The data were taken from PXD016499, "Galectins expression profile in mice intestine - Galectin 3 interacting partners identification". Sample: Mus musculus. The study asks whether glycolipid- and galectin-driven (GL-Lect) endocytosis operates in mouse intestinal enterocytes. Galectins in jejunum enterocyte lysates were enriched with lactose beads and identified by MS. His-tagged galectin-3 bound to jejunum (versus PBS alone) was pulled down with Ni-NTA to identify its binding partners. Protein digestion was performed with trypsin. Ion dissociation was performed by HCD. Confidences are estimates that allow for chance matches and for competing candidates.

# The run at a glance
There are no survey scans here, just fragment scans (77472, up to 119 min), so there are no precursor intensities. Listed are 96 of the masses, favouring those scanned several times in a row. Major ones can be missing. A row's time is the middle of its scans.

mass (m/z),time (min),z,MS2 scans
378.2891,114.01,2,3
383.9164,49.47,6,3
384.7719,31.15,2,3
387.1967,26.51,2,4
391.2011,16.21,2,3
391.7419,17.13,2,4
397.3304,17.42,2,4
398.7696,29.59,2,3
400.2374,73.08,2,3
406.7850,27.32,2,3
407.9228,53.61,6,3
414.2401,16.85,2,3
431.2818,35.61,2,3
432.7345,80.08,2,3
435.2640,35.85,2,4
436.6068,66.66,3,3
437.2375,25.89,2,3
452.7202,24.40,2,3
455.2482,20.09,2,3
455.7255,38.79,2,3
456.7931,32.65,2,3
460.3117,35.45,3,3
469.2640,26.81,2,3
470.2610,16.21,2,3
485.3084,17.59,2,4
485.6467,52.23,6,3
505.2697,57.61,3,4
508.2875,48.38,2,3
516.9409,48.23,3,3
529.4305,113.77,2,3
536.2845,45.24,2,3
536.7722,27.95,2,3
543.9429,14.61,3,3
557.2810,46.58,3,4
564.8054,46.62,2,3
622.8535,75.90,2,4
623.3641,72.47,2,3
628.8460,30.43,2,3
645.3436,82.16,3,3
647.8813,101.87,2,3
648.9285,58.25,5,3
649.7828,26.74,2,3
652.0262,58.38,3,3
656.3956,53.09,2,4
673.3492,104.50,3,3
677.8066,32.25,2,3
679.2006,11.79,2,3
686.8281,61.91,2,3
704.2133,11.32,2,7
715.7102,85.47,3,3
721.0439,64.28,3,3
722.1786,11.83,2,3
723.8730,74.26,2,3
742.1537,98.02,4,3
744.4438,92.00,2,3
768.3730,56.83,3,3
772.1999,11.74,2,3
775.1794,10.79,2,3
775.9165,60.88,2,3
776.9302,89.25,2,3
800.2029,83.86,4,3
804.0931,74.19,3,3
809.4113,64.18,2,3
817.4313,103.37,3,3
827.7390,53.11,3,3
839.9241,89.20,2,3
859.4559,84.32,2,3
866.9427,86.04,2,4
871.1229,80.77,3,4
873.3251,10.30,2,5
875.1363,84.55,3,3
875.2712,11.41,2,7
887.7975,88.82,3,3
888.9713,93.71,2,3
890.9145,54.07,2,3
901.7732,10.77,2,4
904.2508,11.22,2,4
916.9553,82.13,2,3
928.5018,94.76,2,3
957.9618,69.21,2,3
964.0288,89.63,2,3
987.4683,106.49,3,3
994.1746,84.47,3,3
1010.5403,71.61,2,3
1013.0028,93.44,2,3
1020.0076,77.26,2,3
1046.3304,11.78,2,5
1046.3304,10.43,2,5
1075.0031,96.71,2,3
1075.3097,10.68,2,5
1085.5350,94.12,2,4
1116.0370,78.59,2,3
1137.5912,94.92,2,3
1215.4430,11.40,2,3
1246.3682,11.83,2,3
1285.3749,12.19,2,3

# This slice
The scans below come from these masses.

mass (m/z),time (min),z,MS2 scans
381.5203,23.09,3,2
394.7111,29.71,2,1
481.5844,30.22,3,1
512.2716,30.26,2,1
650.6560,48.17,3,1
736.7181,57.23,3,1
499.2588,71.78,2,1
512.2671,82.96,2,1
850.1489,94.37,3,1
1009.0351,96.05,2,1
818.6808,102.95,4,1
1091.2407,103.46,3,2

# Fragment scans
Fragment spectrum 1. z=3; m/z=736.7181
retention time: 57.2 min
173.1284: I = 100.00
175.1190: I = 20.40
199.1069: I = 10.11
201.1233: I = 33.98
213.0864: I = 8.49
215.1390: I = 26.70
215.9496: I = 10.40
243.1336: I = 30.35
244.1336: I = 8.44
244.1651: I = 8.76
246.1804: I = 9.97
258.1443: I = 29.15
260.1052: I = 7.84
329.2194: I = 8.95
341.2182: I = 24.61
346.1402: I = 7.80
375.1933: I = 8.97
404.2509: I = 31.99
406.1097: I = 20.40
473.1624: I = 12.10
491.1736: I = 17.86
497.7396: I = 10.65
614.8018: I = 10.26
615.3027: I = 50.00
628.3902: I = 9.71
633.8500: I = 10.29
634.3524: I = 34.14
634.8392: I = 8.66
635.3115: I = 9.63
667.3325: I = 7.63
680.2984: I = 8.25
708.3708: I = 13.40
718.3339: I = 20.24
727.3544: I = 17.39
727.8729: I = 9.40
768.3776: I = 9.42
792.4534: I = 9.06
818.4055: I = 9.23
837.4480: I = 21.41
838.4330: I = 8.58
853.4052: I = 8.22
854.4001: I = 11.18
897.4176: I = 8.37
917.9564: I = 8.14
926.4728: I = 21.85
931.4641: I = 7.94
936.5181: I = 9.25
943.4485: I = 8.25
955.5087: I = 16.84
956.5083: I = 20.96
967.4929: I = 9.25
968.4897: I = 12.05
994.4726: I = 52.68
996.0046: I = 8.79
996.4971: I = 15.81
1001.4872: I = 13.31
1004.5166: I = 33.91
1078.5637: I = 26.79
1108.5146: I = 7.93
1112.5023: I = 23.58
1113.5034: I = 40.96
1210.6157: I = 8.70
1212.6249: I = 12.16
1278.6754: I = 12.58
What each peak is:
* 1078.56 = y9
* 1278.68 = y11 +SL
* 708.37 = y12 2+ +H
* 926.47 = y16 2+
* 1004.52 = y18 2+ +GV
* 201.12 = b2 +SL
* 258.14 = b3 +G
* 917.96 = b17 2+
* 967.49 = y17-NH3 2+
* 996.00 = y18-NH3 2+
* 173.13 = a2
Proposed peptides: {"SLGVSTTFHSLPNLNHELNK": "90%"}

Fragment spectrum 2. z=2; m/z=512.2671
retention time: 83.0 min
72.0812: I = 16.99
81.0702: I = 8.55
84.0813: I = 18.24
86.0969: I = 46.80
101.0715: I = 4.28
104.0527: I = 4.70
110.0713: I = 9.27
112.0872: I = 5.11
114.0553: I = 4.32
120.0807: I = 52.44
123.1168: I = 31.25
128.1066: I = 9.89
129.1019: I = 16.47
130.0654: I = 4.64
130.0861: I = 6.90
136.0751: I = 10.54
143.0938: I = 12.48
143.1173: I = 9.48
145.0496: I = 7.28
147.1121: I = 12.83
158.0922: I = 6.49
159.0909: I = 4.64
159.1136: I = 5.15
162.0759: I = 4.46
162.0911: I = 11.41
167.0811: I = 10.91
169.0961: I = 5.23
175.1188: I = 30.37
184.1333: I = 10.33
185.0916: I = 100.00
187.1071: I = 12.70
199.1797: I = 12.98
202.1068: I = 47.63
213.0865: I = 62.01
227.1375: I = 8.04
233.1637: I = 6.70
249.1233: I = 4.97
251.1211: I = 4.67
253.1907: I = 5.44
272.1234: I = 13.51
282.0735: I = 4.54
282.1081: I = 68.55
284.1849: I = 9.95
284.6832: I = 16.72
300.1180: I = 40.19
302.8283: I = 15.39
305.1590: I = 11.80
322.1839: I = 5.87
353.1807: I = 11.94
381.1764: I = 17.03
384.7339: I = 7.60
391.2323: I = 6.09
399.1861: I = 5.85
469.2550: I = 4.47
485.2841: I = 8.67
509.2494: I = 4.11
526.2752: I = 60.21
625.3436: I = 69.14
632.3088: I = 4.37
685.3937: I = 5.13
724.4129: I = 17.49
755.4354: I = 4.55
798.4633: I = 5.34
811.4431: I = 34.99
What each peak is:
* 175.12 = y1 +R
* 322.18 = y2 +F
* 469.26 = y3 +F
* 526.28 = y4 +G
* 625.34 = y5 +V
* 724.41 = y6 +V
* 811.44 = y7 +S
* 213.09 = b2 +[Delta:H(2)C(2)]-DA
* 300.12 = b3 +S
* 399.19 = b4 +V
* 158.09 = y1-NH3
* 305.16 = y2-NH3
* 509.25 = y4-NH3
* 282.11 = b3-H2O
* 381.18 = b4-H2O
* 114.06 = a1
* 185.09 = a2
* 272.12 = a3
* 159.11 = internal SV-CO
* 169.10 = internal SV-H2O
* 187.11 = internal SV
* 72.08 = imm V
* 112.09 = imm R-NH3
* 120.08 = imm F
Proposed peptides: {"[Delta:H(2)C(2)]-DASVVGFFR": "85%", "anything else": "15%"}

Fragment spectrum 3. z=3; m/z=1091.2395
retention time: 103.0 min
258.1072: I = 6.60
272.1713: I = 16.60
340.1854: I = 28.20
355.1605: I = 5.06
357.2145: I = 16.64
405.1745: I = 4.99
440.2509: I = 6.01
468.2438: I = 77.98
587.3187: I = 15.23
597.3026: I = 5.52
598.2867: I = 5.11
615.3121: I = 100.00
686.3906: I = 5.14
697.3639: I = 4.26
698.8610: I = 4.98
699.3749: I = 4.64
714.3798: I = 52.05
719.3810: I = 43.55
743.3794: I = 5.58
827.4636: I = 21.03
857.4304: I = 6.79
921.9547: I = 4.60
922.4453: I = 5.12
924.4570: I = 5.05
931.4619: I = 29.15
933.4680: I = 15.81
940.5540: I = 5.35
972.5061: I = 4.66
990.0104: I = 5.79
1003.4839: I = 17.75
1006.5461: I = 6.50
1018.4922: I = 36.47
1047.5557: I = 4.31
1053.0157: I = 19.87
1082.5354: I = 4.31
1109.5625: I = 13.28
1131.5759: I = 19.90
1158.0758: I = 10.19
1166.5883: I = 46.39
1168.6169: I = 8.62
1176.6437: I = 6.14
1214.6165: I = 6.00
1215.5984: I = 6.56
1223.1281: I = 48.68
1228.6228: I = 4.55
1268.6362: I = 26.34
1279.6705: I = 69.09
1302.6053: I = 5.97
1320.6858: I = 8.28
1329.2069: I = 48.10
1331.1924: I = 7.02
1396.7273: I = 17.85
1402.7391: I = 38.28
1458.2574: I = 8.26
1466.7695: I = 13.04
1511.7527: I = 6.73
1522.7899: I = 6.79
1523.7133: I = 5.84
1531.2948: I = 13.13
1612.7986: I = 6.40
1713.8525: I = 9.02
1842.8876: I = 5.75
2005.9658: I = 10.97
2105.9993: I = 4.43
What each peak is:
* 272.17 = y2 +PR
* 719.38 = y6
* 931.46 = y8 +PD
* 1018.49 = y9 +S
* 1131.58 = y10 +L
* 1268.64 = y11 +H
* 1396.73 = y12 +K
* 698.86 = y12 2+
* 1511.75 = y13 +D
* 1612.80 = y14 +T
* 1713.85 = y15 +T
* 857.43 = y15 2+
* 1842.89 = y16 +E
* 921.95 = y16 2+
* 2005.97 = y17 +Y
* 1003.48 = y17 2+
* 1053.02 = y18 2+ +V
* 1109.56 = y19 2+ +L
* 1166.59 = y20 2+ +N
* 1223.13 = y21 2+ +L
* 1279.67 = y22 2+ +L
* 1329.21 = y23 2+ +V
* 1402.74 = y24 2+ +F
* 1466.77 = y25 2+ +Q
* 1531.29 = y26 2+ +E
* 340.19 = b3 +[Delta:H(2)C(2)]-LAE
* 468.24 = b4 +Q
* 615.31 = b5 +F
* 714.38 = b6 +V
* 827.46 = b7 +L
* 940.55 = b8 +L
* 1158.08 = y20-NH3 2+
* 1214.62 = y21-NH3 2+
* 1320.69 = y23-NH3 2+
* 1458.26 = y25-NH3 2+
* 1522.79 = y26-NH3 2+
* 597.30 = b5-H2O
* 598.29 = b5-NH3
* 697.36 = b6-NH3
* 440.25 = a4
* 587.32 = a5
* 686.39 = a6
* 258.11 = internal EQ
* 405.17 = internal EQF
Proposed peptides: {"[Delta:H(2)C(2)]-LAEQFVLLNLVYETTDKHLSPDGQYVPR": "85%", "anything else": "15%"}

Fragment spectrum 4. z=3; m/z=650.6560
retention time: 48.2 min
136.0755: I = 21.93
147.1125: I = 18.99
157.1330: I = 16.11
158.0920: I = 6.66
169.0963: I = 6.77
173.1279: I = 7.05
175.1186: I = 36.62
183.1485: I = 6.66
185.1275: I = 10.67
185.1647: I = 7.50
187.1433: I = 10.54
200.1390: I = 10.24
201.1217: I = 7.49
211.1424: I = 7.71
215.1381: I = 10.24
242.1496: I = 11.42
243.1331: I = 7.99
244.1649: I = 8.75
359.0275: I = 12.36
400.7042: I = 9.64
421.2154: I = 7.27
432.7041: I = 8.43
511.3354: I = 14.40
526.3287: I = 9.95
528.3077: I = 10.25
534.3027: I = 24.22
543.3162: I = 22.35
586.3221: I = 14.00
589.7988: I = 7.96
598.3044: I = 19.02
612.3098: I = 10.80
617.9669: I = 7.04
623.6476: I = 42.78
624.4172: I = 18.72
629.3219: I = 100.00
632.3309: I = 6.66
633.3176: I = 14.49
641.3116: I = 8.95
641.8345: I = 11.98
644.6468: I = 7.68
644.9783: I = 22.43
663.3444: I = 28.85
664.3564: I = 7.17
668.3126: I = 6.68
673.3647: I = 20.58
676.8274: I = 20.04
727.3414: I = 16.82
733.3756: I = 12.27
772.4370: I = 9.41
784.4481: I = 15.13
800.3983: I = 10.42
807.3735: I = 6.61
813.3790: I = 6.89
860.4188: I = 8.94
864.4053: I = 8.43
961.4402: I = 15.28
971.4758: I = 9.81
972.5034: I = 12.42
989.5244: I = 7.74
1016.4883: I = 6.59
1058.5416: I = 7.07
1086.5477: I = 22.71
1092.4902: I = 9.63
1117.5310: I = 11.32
What each peak is:
* 175.12 = y1 +R
* 598.30 = y4 +LYM[Oxidation]
* 727.34 = y5 +E
* 864.41 = y6 +H
* 432.70 = y6 2+
* 511.34 = b4
* 624.42 = b5 +L
* 784.45 = b6 +C[Carbamidomethyl]
* 972.50 = b8 +MG
* 1086.55 = b9 +N
* 612.31 = b10 2+ +H
* 676.83 = b11 2+ +E
* 733.38 = b12 2+ +L
* 158.09 = y1-NH3
* 421.22 = y3-CH4SO
* 534.30 = y4-CH4SO
* 663.34 = y5-CH4SO
* 800.40 = y6-CH4SO
* 400.70 = y6-CH4SO 2+
* 668.31 = b11-NH3 2+
* 629.32 = precursor-CH4SO 3+
* 644.65 = precursor-H2O 3+
* 644.98 = precursor-NH3 3+
* 136.08 = imm Y
Proposed peptides: {"RILQLC[Carbamidomethyl]MGNHELYM[Oxidation]R": "99%"}

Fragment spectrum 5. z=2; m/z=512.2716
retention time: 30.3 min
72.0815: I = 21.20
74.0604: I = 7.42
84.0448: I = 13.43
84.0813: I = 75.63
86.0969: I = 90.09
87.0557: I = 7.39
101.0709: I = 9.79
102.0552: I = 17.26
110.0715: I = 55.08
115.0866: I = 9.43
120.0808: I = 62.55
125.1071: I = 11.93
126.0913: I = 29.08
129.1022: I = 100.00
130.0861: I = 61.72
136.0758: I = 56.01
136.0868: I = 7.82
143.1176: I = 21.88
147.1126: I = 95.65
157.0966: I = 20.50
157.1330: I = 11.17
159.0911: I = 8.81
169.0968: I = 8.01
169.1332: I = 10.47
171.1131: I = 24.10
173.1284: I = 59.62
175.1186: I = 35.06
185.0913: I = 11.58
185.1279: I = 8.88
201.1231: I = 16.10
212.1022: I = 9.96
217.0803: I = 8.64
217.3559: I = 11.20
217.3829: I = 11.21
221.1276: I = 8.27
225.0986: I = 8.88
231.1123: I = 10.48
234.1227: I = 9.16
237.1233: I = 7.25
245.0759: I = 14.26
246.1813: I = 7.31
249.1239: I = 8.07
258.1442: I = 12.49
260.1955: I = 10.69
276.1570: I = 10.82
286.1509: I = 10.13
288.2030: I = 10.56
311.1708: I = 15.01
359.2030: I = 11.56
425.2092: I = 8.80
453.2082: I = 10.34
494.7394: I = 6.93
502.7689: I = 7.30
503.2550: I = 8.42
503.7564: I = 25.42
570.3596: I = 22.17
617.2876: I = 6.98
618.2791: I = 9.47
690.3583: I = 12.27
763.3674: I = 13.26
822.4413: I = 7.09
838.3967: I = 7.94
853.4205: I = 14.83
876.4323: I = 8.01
What each peak is:
* 147.11 = y1 +K
* 276.16 = y2 +E
* 690.36 = y6
* 853.42 = y7 +Y
* 171.11 = b1 +[Acetyl]-K
* 129.10 = y1-H2O
* 130.09 = y1-NH3
* 258.14 = y2-H2O
* 617.29 = b5-H2O
* 618.28 = b5-NH3
* 143.12 = a1
* 503.76 = precursor-NH3 2+
* 74.06 = imm T
* 84.04 = imm E-H2O
* 84.08 = imm K-NH3
* 86.10 = imm L/I
* 102.06 = imm E
* 136.08 = imm Y
Proposed peptides: {"[Acetyl]-KYEATLEK": "90%"}

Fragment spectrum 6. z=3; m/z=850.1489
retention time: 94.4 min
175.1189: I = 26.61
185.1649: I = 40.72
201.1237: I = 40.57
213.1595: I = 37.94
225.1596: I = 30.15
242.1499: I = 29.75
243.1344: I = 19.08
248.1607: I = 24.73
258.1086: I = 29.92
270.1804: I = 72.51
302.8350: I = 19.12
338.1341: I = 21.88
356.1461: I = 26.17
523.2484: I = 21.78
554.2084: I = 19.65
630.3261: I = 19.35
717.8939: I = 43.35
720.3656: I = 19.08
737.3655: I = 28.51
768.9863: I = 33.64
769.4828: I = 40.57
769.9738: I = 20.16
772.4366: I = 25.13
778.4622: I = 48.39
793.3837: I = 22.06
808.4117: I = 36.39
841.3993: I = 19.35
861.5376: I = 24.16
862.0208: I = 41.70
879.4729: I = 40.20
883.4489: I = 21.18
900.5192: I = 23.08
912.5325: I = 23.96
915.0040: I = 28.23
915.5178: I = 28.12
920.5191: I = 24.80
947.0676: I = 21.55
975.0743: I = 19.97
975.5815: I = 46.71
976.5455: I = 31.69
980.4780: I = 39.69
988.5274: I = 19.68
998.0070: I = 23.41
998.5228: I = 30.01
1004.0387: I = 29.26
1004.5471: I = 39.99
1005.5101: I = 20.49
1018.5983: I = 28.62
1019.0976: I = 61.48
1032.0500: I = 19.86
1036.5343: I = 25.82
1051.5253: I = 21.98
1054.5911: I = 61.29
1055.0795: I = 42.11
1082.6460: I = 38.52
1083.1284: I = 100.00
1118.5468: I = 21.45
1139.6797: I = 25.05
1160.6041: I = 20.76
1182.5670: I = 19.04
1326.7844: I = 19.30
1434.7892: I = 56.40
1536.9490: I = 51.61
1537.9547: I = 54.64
What each peak is:
* 175.12 = y1 +R
* 920.52 = y8
* 1434.79 = y13
* 717.89 = y13 2+
* 976.55 = y17 2+
* 1054.59 = y19 2+ +GV
* 213.16 = b2 +VL
* 185.16 = a2
Proposed peptides: {"VLIDGVLQYLPFQAAGGKIQVYR": "90%"}

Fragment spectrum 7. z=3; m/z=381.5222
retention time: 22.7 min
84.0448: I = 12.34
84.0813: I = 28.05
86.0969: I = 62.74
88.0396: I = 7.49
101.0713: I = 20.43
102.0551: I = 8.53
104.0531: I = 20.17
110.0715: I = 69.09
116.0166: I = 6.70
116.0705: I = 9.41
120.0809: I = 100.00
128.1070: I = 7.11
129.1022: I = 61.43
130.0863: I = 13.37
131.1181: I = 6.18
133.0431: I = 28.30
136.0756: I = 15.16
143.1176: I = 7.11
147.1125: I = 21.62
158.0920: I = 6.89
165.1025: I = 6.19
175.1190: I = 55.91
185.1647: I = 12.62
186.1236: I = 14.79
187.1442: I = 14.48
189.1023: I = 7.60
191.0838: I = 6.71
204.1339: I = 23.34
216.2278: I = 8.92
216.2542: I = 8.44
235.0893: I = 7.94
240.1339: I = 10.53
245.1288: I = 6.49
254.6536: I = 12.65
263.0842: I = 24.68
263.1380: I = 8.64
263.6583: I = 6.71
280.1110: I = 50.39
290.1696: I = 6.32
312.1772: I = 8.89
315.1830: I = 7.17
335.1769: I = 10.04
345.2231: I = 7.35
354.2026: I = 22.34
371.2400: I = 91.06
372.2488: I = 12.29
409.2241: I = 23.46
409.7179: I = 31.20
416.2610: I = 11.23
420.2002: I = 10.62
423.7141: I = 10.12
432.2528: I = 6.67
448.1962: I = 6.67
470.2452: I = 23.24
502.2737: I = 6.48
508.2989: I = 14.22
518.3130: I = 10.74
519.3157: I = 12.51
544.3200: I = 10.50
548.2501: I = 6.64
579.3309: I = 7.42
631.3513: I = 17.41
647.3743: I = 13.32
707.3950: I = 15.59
What each peak is:
* 175.12 = y1 +R
* 371.24 = y3 +PV
* 186.12 = y3 2+
* 508.30 = y4 +H
* 254.65 = y4 2+
* 579.33 = y5 +A
* 290.17 = y5 2+
* 707.40 = y7 +GA
* 354.20 = y7 2+
* 158.09 = y1-NH3
* 409.72 = y8-NH3 2+
* 133.04 = a1
* 280.11 = a2
* 84.04 = imm Q-NH3
* 101.07 = imm Q
* 110.07 = imm H
* 120.08 = imm F
Proposed peptides: {"C[Carbamidomethyl]FQGAAHPVR": "99%"}
Looks chimeric with: MSQALGR (2+, m/z 381.70): y3 345.22, y4 416.26, y5 544.32, y6 631.35

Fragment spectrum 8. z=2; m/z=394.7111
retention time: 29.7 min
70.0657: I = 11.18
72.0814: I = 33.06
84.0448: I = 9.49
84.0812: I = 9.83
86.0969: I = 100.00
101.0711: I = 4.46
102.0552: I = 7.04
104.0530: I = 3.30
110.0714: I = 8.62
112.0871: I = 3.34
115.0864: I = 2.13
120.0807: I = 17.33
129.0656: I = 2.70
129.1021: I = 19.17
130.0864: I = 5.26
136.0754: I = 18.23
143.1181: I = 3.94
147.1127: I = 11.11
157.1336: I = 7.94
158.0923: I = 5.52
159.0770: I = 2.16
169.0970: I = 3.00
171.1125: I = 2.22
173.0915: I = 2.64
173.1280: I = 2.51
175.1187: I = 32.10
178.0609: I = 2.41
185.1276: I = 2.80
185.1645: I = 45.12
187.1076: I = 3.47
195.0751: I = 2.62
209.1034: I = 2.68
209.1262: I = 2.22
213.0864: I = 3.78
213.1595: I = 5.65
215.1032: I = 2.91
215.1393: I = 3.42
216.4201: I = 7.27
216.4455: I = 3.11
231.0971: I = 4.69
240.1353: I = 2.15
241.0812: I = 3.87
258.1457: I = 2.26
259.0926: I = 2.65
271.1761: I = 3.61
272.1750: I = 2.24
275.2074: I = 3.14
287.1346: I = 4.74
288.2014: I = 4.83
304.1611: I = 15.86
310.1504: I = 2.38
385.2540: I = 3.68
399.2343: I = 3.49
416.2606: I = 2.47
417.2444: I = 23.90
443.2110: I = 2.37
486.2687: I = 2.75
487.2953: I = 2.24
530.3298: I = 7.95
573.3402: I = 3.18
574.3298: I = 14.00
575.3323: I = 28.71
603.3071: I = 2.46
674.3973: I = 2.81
What each peak is:
* 147.11 = y1 +K
* 417.24 = y4 +AQA
* 209.13 = y4 2+
* 530.33 = y5 +L
* 259.09 = b2 +[Acetyl]-SE
* 443.21 = b4 +LA
* 129.10 = y1-H2O
* 130.09 = y1-NH3
* 399.23 = y4-H2O
* 241.08 = b2-H2O
* 102.06 = a1
* 231.10 = a2
* 84.04 = imm E-H2O
* 84.08 = imm K-NH3
* 86.10 = imm L/I
* 101.07 = imm Q
Proposed peptides: {"[Acetyl]-SELAQAK": "50%", "anything else": "50%"}

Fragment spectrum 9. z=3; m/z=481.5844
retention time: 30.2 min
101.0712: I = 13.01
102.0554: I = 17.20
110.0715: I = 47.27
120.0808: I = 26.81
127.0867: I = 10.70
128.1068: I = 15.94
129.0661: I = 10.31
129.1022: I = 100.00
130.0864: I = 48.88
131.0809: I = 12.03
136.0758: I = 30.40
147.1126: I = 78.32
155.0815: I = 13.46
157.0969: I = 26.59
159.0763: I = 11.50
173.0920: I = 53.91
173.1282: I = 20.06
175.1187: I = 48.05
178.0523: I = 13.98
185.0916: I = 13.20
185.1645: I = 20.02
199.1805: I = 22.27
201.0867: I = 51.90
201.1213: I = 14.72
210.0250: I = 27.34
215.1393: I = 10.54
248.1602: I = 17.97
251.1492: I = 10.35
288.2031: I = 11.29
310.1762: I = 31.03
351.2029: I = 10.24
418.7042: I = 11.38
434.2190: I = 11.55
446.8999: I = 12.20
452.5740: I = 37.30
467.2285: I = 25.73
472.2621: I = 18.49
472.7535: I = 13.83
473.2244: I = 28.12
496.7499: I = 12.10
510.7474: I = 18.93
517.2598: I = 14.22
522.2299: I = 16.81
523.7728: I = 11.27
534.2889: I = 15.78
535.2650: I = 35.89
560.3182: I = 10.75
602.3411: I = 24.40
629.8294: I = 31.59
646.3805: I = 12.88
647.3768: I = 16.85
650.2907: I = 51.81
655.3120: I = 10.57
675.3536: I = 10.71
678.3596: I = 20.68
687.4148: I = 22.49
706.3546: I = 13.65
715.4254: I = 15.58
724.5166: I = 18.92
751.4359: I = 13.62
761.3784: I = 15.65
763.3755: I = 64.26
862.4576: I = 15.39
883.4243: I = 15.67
What each peak is:
* 147.11 = y1 +K
* 310.18 = y2 +Y
* 560.32 = y4 +HI
* 629.83 = y10 2+
* 678.36 = y11 2+ +P
* 452.57 = y11 3+
* 185.09 = b2 +SP
* 655.31 = b6
* 883.42 = b8 +LD
* 510.75 = b9 2+ +H
* 129.10 = y1-H2O
* 130.09 = y1-NH3
* 157.10 = a2
* 101.07 = imm Q
* 110.07 = imm H
* 136.08 = imm Y
Proposed peptides: {"SPARDQLDHIYK": "99%"}

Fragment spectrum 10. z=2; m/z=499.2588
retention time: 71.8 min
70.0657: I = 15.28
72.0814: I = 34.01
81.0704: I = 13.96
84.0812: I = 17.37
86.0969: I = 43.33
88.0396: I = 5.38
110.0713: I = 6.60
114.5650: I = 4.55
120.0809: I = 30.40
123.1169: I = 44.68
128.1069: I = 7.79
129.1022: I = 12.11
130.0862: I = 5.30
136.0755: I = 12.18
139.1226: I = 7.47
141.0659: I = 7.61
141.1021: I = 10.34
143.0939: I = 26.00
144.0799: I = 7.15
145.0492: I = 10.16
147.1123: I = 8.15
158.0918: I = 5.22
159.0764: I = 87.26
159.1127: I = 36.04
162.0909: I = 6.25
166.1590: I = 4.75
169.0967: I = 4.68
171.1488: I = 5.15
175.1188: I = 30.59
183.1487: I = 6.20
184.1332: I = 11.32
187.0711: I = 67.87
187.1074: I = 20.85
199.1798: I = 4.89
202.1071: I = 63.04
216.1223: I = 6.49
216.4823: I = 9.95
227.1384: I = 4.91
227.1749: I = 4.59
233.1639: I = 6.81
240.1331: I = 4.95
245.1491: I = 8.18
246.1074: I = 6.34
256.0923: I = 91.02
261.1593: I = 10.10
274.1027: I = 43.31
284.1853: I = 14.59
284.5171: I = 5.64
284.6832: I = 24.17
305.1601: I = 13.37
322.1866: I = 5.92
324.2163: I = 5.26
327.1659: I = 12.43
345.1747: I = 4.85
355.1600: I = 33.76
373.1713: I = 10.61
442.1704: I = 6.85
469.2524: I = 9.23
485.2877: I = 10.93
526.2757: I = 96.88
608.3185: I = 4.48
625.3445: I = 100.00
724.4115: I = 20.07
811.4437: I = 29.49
Against scan 2, the neutral mass is about 26.02 Da lighter. Shared peaks include scan 2's y1, y2, y3, y4, y5, y6 and y7. Shifted by that mass: scan 2's b2 to 187.07, b3 to 274.10, b4 to 373.17.
What each peak is:
* 175.12 = y1 +R
* 322.19 = y2 +F
* 469.25 = y3 +F
* 526.28 = y4 +G
* 625.34 = y5 +V
* 724.41 = y6 +V
* 811.44 = y7 +S
* 187.07 = b2 +DA
* 274.10 = b3 +S
* 373.17 = b4 +V
* 158.09 = y1-NH3
* 305.16 = y2-NH3
* 608.32 = y5-NH3
* 256.09 = b3-H2O
* 355.16 = b4-H2O
* 88.04 = a1
* 159.08 = a2
* 246.11 = a3
* 345.17 = a4
* 159.11 = internal SV-CO
* 169.10 = internal SV-H2O
* 187.11 = internal SV
* 72.08 = imm V
* 120.08 = imm F
Proposed peptides: {"DASVVGFFR": "99%"}

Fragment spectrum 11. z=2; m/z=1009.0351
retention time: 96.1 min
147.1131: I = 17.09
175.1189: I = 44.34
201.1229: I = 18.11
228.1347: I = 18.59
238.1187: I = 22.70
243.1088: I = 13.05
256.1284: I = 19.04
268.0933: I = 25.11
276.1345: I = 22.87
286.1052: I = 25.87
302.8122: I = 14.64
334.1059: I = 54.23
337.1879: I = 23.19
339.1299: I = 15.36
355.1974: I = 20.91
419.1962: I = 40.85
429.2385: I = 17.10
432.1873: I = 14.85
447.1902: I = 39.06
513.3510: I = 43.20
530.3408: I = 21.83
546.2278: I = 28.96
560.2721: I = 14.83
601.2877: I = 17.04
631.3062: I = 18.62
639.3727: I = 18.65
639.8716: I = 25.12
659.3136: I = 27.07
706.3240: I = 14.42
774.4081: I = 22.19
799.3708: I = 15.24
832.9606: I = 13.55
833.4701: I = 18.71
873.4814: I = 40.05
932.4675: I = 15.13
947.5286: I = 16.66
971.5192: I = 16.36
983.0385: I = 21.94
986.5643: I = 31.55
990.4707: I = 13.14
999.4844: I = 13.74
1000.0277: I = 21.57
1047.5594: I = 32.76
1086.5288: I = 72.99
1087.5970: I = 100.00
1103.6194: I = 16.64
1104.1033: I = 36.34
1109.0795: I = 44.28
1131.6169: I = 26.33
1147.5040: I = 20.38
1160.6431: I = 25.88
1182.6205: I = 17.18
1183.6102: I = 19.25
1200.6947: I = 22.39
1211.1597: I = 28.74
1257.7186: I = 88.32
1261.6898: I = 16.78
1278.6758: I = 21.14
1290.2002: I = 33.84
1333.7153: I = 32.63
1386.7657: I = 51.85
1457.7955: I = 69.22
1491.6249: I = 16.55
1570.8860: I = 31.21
What each peak is:
* 175.12 = y1 +R
* 530.34 = y4 +INK
* 774.41 = y6 +ED
* 873.48 = y7 +V
* 986.56 = y8 +I
* 1087.60 = y9 +T
* 1200.69 = y10 +I
* 1257.72 = y11 +G
* 1386.77 = y12 +E
* 1457.80 = y13 +A
* 1570.89 = y14 +L
* 334.11 = b3 +MSD
* 447.19 = b4 +I
* 560.27 = b5 +L
* 631.31 = b6 +A
* 833.47 = y15-H2O 2+
* 799.37 = b8-H2O
* 419.20 = a4
* 1000.03 = precursor-H2O 2+
Proposed peptides: {"MSDILAEGITIVEDINKR": "99%"}

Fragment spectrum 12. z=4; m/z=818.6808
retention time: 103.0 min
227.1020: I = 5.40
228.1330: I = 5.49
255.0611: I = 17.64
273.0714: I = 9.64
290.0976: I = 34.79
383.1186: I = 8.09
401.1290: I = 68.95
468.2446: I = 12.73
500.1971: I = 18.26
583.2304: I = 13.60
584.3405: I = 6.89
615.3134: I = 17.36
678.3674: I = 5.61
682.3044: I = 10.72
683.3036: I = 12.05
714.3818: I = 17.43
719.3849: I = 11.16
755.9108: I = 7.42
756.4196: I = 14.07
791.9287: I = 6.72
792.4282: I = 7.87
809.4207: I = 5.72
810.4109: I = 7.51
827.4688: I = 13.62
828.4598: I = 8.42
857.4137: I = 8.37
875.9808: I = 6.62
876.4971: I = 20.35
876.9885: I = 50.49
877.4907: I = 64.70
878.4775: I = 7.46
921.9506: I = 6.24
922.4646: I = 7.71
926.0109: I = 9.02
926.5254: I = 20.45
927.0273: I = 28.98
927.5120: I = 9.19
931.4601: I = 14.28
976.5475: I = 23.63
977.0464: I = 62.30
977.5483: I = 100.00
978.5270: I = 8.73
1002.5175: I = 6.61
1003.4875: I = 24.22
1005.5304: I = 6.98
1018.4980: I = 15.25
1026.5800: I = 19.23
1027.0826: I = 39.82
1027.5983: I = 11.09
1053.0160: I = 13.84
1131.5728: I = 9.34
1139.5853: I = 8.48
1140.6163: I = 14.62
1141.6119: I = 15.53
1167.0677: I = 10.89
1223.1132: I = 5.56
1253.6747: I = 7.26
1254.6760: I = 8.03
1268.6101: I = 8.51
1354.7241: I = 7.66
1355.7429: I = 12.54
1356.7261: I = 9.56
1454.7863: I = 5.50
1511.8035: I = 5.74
What each peak is:
* 719.38 = y6
* 931.46 = y8 +PD
* 1018.50 = y9 +S
* 1131.57 = y10 +L
* 921.95 = y16 2+
* 1003.49 = y17 2+ +Y
* 1053.02 = y18 2+ +V
* 1223.11 = y21 2+ +LNL
* 468.24 = b4
* 615.31 = b5 +F
* 714.38 = b6 +V
* 827.47 = b7 +L
Proposed peptides: {"[Delta:H(2)C(2)]-LAEQFVLLNLVYETTDKHLSPDGQYVPR": "30%", "anything else": "70%"}

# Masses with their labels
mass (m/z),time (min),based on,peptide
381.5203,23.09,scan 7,C[Carbamidomethyl]FQGAAHPVR
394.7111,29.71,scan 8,[Acetyl]-SELAQAK (uncertain)
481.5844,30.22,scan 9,SPARDQLDHIYK
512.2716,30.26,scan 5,[Acetyl]-KYEATLEK
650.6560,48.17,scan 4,RILQLC[Carbamidomethyl]MGNHELYM[Oxidation]R
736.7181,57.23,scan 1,SLGVSTTFHSLPNLNHELNK
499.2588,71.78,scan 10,DASVVGFFR
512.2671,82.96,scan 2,[Delta:H(2)C(2)]-DASVVGFFR
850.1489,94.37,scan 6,VLIDGVLQYLPFQAAGGKIQVYR
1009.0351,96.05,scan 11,MSDILAEGITIVEDINKR
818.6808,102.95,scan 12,[Delta:H(2)C(2)]-LAEQFVLLNLVYETTDKHLSPDGQYVPR (only a guess)
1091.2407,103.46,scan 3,[Delta:H(2)C(2)]-LAEQFVLLNLVYETTDKHLSPDGQYVPR